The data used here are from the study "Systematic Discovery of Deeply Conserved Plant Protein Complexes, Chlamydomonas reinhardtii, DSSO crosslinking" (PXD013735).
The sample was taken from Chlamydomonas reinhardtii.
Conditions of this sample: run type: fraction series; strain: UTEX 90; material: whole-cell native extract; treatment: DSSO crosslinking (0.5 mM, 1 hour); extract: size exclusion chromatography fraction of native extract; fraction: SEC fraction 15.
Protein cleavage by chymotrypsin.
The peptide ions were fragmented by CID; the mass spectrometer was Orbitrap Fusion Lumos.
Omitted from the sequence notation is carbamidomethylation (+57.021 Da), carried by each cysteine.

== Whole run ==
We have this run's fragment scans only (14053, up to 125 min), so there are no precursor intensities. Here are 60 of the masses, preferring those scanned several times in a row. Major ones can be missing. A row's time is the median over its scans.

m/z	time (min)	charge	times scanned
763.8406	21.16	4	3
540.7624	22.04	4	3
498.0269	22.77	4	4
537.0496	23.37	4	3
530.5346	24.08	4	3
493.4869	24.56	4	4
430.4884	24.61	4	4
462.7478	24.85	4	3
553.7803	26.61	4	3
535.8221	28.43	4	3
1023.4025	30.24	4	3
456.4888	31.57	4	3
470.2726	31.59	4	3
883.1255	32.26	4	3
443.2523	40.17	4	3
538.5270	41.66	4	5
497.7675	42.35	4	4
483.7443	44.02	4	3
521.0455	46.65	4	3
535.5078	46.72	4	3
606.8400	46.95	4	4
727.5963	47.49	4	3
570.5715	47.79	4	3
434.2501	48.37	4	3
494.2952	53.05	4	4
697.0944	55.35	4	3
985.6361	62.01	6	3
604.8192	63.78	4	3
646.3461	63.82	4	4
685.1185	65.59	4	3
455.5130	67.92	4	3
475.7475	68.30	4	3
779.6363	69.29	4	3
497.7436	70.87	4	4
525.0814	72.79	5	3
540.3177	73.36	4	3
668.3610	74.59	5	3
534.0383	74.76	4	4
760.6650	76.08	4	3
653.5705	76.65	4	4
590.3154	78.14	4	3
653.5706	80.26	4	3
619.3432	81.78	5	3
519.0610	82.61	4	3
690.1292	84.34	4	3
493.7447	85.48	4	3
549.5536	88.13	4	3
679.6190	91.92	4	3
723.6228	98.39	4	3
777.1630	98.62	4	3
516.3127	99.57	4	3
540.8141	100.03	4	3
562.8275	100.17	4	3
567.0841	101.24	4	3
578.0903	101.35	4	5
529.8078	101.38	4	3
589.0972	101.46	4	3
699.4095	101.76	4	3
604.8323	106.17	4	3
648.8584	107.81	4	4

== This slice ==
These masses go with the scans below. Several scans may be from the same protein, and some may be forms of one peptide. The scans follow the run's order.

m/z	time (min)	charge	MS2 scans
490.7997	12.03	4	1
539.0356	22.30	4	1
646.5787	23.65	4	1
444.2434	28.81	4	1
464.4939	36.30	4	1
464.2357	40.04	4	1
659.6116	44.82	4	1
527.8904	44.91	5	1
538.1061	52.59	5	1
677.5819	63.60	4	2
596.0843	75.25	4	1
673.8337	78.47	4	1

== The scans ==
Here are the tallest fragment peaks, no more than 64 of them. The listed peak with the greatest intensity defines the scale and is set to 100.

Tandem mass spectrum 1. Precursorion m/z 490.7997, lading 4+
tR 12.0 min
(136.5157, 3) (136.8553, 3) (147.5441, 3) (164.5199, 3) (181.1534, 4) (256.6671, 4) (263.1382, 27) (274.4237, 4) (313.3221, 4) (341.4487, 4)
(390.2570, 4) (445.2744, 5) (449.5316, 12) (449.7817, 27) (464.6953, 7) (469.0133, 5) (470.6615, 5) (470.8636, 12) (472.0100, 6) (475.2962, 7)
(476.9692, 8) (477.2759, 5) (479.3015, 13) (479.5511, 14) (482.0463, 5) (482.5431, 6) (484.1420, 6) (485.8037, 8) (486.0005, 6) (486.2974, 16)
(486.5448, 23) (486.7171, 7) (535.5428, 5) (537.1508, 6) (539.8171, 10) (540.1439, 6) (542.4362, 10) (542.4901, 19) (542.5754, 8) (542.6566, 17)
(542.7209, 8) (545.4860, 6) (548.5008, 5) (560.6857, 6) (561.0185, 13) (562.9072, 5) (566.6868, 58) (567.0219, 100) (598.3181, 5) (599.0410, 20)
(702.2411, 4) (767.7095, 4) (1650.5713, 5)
Peptide matches: unidentified

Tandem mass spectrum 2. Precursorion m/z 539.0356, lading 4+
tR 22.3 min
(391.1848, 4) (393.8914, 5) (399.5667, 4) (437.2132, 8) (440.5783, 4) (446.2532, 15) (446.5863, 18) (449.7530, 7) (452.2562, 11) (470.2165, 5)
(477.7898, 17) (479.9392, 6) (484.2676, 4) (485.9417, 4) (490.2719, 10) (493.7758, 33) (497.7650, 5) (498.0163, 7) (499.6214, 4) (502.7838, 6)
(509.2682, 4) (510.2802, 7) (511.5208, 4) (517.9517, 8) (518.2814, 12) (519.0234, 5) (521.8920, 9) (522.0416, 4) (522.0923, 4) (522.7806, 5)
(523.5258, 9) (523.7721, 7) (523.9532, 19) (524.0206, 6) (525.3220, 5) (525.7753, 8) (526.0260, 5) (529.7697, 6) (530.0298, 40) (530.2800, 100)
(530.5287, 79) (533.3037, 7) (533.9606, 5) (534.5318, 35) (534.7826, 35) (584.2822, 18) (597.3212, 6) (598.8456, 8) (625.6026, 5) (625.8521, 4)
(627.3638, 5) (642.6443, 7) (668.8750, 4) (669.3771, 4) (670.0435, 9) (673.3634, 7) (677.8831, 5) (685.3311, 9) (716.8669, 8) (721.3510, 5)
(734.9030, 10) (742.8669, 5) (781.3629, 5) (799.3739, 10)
Peptide matches:
1. RITTRKAPSGQGTNTFDRF | probable
Protein: Small ribosomal subunit protein uS10 domain-containing protein (CHLRE_16g660150v5, A0A2K3CTK0)
Fragment annotation: 534.5318 -> precursor-H2O^4 | 534.7826 -> precursor-NH3^4 | 523.9532 -> b15^3 | 584.2822 -> y4 | 452.2562 -> b13^3 | 734.9030 -> b14^2 | 490.2719 -> b14^3 | 799.3739 -> y6 | 685.3311 -> y5 | 598.8456 -> b11^2 | 437.2132 -> y3 | 627.3638 -> b12^2 | 470.2165 -> y8-H2O^2 | 781.3629 -> y6-H2O | 677.8831 -> b13^2 | 669.3771 -> b13-H2O^2 13C | 391.1848 -> y6-H2O^2 | 668.8750 -> b13-H2O^2 | 399.5667 -> b11^3

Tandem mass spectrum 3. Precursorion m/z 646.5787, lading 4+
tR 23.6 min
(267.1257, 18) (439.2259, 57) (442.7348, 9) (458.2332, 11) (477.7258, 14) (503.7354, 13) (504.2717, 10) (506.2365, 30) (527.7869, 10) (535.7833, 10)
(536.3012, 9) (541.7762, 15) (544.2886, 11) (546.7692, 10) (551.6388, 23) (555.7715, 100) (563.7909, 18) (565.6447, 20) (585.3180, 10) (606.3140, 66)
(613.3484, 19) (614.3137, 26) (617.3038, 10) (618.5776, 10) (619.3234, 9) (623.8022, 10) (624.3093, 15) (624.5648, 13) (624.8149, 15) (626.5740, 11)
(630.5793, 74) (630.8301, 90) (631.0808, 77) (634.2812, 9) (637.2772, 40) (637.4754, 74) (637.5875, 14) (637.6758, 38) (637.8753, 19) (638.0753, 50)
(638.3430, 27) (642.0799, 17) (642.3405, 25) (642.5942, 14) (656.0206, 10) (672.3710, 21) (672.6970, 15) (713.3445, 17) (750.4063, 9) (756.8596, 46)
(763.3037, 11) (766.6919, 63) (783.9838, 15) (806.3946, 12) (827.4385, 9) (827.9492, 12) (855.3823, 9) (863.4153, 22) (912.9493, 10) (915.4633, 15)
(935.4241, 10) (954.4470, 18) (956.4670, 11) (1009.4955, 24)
Peptide matches:
1. RSVNSKSVNVSFGSKANEERVM[+15.9949]AA | probable
Protein: Geranylgeranyl diphosphate reductase, chloroplastic (CHLRE_01g050950v5, A8HNE8)
Fragment annotation: 630.8301 -> precursor-CH4SO^4 13C | 631.0808 -> precursor-CH4SO^4 13C2 | 630.5793 -> precursor-CH4SO^4 | 756.8596 -> y14^2 | 863.4153 -> y16^2 | 713.3445 -> y13^2 | 642.0799 -> precursor-H2O^4 | 503.7354 -> y9^2 | 806.3946 -> y15^2 | 956.4670 -> y18^2 | 544.2886 -> b5 | 912.9493 -> y17^2 | 527.7869 -> b10-NH3^2 | 935.4241 -> y8 | 536.3012 -> b10^2

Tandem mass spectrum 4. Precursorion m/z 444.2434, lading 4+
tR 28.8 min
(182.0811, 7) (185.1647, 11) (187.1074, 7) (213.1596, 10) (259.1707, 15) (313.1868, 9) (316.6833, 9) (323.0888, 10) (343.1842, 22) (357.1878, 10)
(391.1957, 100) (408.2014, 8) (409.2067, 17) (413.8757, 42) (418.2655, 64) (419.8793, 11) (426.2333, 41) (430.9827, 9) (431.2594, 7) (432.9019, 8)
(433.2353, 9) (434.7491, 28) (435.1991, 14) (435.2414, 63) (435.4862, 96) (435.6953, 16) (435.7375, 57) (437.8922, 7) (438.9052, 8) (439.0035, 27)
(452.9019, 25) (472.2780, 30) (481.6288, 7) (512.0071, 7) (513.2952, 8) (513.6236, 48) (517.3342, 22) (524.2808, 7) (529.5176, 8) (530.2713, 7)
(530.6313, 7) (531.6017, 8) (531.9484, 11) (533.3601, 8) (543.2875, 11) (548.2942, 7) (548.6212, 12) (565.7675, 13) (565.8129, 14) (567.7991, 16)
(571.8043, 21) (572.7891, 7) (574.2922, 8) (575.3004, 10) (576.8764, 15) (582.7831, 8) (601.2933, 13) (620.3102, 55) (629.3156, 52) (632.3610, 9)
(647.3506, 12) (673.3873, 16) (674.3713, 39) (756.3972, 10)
Peptide matches:
1. KMISPSNREVDVGKTL | probable
Protein: Geranylgeranyl diphosphate reductase, chloroplastic (CHLRE_01g050950v5, A8HNE8)
Fragment annotation: 418.2655 -> y4 | 620.3102 -> b11-H2O^2 | 629.3156 -> b11^2 | 452.9019 -> b12^3 | 517.3342 -> y5 | 571.8043 -> b10^2 | 259.1707 -> y5^2 | 565.8129 -> y10^2 | 419.8793 -> b11^3 | 632.3610 -> y6 | 316.6833 -> y6^2 | 438.9052 -> y12^3 | 548.2942 -> b15^3

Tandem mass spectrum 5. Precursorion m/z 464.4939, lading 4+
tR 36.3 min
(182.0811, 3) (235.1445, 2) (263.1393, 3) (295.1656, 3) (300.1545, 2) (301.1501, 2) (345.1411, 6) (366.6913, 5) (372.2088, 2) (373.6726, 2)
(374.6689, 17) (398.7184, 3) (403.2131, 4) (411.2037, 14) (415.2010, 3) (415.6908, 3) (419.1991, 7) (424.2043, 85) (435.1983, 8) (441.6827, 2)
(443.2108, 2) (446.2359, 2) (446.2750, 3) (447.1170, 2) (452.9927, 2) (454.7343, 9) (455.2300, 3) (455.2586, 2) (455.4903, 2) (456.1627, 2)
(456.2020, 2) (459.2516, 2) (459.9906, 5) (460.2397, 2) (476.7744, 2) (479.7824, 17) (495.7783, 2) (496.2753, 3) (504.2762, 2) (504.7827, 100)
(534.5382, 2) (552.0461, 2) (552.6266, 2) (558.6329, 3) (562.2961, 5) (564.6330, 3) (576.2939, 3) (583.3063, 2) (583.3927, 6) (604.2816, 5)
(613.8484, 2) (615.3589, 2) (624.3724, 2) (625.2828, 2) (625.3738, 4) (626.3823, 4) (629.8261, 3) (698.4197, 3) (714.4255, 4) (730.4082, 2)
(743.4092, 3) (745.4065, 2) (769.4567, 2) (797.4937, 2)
Peptide matches:
1. QERIRIPDDKMKYY | probable
Protein: Geranylgeranyl diphosphate reductase, chloroplastic (CHLRE_01g050950v5, A8HNE8)
Fragment annotation: 504.7827 -> b8^2 | 424.2043 -> y6^2 | 345.1411 -> y2 | 459.9906 -> precursor-H2O^4 | 562.2961 -> b9^2 | 366.6913 -> y5^2 | 604.2816 -> y4 | 182.0811 -> y1 | 455.2300 -> y3-H2O | 415.2010 -> y6-H2O^2 | 415.6908 -> y6-NH3^2 | 558.6329 -> b13^3 | 496.2753 -> b8-H2O^2 13C | 495.7783 -> b8-H2O^2 | 460.2397 -> precursor-NH3^4 | 504.2762 -> b12^3

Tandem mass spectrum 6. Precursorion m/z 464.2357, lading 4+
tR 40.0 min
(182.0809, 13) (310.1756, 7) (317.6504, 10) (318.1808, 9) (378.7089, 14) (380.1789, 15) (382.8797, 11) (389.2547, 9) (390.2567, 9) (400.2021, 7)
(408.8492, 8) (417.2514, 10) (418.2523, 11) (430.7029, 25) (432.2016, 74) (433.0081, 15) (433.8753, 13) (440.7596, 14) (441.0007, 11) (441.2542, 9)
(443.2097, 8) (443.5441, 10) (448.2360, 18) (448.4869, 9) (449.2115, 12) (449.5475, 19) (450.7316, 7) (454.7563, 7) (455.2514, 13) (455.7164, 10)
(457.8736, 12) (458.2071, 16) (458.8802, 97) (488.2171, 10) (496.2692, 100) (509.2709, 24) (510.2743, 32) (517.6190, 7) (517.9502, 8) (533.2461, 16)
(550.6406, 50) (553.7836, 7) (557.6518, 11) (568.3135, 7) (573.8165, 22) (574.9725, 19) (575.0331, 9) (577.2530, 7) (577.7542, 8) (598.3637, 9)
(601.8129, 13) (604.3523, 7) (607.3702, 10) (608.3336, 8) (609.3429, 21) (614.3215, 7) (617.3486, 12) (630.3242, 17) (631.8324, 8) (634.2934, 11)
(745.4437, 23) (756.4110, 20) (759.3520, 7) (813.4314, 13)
Peptide matches:
1. [-17.0265]-QERIRIPDDKM[+15.9949]KYY | probable
Protein: Geranylgeranyl diphosphate reductase, chloroplastic (CHLRE_01g050950v5, A8HNE8)
Fragment annotation: 496.2692 -> b8^2 | 432.2016 -> y6^2 | 448.2360 -> precursor-CH4SO^4 | 182.0809 -> y1 | 448.4869 -> precursor-CH4SO^4 13C | 553.7836 -> b9^2 | 400.2021 -> y6-CH4SO^2

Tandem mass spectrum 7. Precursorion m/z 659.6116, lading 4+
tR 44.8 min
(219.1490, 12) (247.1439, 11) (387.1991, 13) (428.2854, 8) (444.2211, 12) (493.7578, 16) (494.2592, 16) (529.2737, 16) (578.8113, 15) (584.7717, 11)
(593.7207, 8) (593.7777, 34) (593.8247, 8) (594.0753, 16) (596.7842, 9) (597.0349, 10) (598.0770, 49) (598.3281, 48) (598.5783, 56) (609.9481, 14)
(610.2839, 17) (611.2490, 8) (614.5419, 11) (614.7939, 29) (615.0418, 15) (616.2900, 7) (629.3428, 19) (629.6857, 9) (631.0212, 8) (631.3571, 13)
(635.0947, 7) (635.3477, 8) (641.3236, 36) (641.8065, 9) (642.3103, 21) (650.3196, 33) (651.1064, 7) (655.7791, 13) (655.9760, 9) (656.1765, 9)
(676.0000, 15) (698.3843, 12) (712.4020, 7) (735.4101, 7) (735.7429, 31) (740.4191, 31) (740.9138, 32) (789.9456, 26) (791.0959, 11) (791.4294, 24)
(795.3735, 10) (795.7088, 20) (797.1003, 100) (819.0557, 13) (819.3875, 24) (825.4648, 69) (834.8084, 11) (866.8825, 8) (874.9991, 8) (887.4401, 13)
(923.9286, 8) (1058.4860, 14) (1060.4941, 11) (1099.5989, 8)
Peptide matches:
1. VFPKYDHVAVGTGTVVNKTAIKQY | probable
Protein: Geranylgeranyl diphosphate reductase, chloroplastic (CHLRE_01g050950v5, A8HNE8)
Fragment annotation: 797.1003 -> y22^3 | 825.4648 -> y16^2 | 598.5783 -> y22^4 13C2 | 598.0770 -> y22^4 | 598.3281 -> y22^4 13C | 789.9456 -> y15^2 | 494.2592 -> b8^2 13C | 493.7578 -> b8^2 | 529.2737 -> b9^2 | 578.8113 -> b10^2 | 887.4401 -> b7 | 444.2211 -> b7^2 | 219.1490 -> a2 | 247.1439 -> b2 | 1099.5989 -> b21^2 | 874.9991 -> y17^2

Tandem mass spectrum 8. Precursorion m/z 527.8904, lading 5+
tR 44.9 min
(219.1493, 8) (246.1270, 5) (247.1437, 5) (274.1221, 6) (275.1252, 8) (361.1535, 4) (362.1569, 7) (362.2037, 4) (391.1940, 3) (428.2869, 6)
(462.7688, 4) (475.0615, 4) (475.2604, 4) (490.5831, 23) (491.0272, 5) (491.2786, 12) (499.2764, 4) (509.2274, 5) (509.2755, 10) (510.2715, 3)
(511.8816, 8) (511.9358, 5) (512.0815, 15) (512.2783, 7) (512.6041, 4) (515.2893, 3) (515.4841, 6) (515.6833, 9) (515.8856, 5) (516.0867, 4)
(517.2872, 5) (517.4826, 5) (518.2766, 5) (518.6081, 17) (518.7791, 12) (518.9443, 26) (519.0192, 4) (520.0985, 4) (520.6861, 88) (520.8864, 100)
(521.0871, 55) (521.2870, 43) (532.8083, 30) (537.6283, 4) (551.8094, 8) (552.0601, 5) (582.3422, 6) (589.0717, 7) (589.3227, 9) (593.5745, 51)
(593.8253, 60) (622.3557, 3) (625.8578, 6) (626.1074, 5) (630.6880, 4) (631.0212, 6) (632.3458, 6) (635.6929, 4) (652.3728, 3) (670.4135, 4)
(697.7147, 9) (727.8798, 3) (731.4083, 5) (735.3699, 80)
Peptide matches:
1. VFPKYDHVAVGTGTVVNKTAIKQY | possible
Protein: Geranylgeranyl diphosphate reductase, chloroplastic (CHLRE_01g050950v5, A8HNE8), if the peptide is right
Fragment annotation: 532.8083 -> y9^2 | 219.1493 -> a2 | 582.3422 -> y10^2 | 731.4083 -> y14-H2O^2 | 247.1437 -> b2 | 362.2037 -> y6^2 | 727.8798 -> b14-H2O^2 | 652.3728 -> y12-H2O^2 | 622.3557 -> y5

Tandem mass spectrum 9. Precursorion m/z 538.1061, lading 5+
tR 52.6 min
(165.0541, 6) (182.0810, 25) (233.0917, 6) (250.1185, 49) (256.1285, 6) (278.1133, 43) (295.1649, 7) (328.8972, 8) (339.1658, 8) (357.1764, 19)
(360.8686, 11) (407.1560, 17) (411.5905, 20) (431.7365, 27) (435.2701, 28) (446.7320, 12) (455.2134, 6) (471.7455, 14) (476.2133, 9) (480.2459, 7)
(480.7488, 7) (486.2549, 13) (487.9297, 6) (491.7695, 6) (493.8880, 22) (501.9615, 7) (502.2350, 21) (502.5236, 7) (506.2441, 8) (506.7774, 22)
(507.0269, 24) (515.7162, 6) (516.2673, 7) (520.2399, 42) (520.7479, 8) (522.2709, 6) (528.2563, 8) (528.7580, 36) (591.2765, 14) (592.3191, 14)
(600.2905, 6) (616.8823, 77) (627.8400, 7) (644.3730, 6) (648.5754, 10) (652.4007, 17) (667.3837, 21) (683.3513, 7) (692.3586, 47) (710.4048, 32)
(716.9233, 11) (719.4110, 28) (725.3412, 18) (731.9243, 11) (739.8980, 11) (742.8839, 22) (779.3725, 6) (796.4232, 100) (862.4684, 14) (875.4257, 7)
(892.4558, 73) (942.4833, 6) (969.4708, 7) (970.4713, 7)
Peptide matches:
1. [+42.0106]-ATKAGVEKAGVEAEAPQVHRIRITL | possible
Protein: Small ribosomal subunit protein uS10 domain-containing protein (CHLRE_16g660150v5, A0A2K3CTK0), if the peptide is right
Fragment annotation: 616.8823 -> y10^2 | 692.3586 -> b14^2 | 435.2701 -> y11^3 | 411.5905 -> y10^3 | 357.1764 -> AGVE internal | 652.4007 -> y11^2 | 592.3191 -> b12^2 | 716.9233 -> y12^2 | 627.8400 -> b13^2 | 683.3513 -> b14-H2O^2 | 501.9615 -> y13^3

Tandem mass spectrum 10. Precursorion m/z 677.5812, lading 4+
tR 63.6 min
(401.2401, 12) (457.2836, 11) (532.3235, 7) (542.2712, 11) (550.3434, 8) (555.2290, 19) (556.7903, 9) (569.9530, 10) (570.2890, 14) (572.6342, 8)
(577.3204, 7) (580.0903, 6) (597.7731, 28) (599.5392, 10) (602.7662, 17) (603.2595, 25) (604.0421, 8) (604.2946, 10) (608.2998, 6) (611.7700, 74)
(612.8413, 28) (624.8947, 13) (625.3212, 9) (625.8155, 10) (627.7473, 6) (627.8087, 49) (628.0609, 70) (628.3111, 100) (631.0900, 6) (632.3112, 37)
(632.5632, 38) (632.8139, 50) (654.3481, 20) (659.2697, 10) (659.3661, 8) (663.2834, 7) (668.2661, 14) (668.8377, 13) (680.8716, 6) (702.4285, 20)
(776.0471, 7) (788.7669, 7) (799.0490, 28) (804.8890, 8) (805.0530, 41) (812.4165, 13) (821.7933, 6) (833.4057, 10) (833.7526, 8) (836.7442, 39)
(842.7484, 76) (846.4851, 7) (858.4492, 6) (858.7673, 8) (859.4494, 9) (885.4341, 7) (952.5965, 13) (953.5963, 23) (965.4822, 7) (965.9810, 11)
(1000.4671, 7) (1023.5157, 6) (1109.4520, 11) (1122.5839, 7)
Peptide matches:
1. TRIHPDGSVVNLAEAM[+15.9949]DPKYDSLY | probable
Protein: Sulfatase N-terminal domain-containing protein (CHLRE_04g226050v5, A0A2K3DUM3)
Fragment annotation: 842.7484 -> b23^3 | 805.0530 -> b22^3 | 570.2890 -> b16^3 13C | 569.9530 -> b16^3 | 885.4341 -> y7 | 1000.4671 -> y8 | 776.0471 -> b21^3 | 608.2998 -> b17^3 | 680.8716 -> b13^2

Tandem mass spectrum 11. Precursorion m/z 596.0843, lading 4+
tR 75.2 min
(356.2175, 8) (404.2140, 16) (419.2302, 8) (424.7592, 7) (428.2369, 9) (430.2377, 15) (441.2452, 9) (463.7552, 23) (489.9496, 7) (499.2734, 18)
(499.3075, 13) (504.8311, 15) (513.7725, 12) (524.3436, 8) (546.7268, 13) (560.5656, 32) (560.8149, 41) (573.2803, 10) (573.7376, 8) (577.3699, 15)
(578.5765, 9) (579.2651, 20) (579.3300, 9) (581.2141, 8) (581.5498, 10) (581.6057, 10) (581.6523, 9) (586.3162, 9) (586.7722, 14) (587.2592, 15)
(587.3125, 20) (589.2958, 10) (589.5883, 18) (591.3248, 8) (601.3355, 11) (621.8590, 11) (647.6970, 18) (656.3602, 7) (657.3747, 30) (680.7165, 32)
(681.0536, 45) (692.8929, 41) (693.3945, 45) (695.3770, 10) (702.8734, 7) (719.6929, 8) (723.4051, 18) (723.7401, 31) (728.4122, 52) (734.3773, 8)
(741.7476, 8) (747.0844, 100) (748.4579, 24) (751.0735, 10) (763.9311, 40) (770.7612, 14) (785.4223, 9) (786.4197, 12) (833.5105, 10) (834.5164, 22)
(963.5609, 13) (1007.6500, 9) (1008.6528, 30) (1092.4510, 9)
Peptide matches:
1. AAAQVKASQAAAALLDADKRVAEL | probable
Protein: NAD(P)-binding domain-containing protein (CHLRE_06g269050v5, A0A2K3DN68)
Fragment annotation: 747.0844 -> y22^3 | 728.4122 -> y14^2 | 693.3945 -> y13^2 13C | 681.0536 -> y20^3 13C | 560.8149 -> y22^4 13C | 692.8929 -> y13^2 | 763.9311 -> y15^2 | 680.7165 -> y20^3 | 560.5656 -> y22^4 | 723.7401 -> y21^3 13C | 657.3747 -> y12^2 | 463.7552 -> b10^2 | 499.2734 -> b11^2 | 723.4051 -> y21^3 | 647.6970 -> y19^3 | 770.7612 -> y23^3 | 621.8590 -> y11^2 | 441.2452 -> b5 | 428.2369 -> b9^2 | 419.2302 -> b9-H2O^2

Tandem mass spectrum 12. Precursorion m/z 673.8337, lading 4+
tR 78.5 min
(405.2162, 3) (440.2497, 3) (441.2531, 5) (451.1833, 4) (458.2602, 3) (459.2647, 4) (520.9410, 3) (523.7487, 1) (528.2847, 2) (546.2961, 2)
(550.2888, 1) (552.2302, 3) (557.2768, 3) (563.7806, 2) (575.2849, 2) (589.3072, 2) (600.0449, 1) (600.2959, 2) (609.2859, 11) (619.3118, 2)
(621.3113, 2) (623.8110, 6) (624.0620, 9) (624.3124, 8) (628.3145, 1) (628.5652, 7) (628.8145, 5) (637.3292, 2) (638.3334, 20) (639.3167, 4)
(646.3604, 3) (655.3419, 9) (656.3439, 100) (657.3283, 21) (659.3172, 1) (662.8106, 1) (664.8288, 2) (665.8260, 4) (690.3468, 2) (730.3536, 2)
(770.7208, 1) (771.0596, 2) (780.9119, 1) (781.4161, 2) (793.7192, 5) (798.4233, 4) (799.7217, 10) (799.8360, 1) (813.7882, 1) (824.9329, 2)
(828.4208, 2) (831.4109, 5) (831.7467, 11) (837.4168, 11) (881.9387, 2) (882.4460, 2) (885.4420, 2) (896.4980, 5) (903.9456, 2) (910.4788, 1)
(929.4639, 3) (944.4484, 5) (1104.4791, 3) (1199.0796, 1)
Peptide matches: no peptide assigned

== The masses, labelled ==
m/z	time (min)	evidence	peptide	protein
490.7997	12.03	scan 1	unknown	-
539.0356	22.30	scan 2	RITTRKAPSGQGTNTFDRF	Small ribosomal subunit protein uS10 domain-containing protein (A0A2K3CTK0)
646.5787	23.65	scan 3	RSVNSKSVNVSFGSKANEERVM[+15.9949]AA	Geranylgeranyl diphosphate reductase, chloroplastic (A8HNE8)
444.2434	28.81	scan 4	KMISPSNREVDVGKTL	Geranylgeranyl diphosphate reductase, chloroplastic (A8HNE8)
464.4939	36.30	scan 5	QERIRIPDDKMKYY	Geranylgeranyl diphosphate reductase, chloroplastic (A8HNE8)
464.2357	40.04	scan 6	[-17.0265]-QERIRIPDDKM[+15.9949]KYY	Geranylgeranyl diphosphate reductase, chloroplastic (A8HNE8)
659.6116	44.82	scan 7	VFPKYDHVAVGTGTVVNKTAIKQY	Geranylgeranyl diphosphate reductase, chloroplastic (A8HNE8)
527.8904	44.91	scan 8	VFPKYDHVAVGTGTVVNKTAIKQY (uncertain)	Geranylgeranyl diphosphate reductase, chloroplastic (A8HNE8), if the peptide is right
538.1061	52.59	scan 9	[+42.0106]-ATKAGVEKAGVEAEAPQVHRIRITL (uncertain)	Small ribosomal subunit protein uS10 domain-containing protein (A0A2K3CTK0), if the peptide is right
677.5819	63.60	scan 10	TRIHPDGSVVNLAEAM[+15.9949]DPKYDSLY	Sulfatase N-terminal domain-containing protein (A0A2K3DUM3)
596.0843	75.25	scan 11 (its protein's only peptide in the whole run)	AAAQVKASQAAAALLDADKRVAEL	NAD(P)-binding domain-containing protein (A0A2K3DN68) (rests on one peptide)
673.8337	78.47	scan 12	unknown	-

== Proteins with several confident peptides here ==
- Scans 3, 4, 5, 6 and 7: 4 peptides of Geranylgeranyl diphosphate reductase, chloroplastic (CHLRE_01g050950v5, A8HNE8). These scans cover residues 145-160, 256-269, 289-312 and 481-504 of its 504 residues. Scan 8 may belong here too.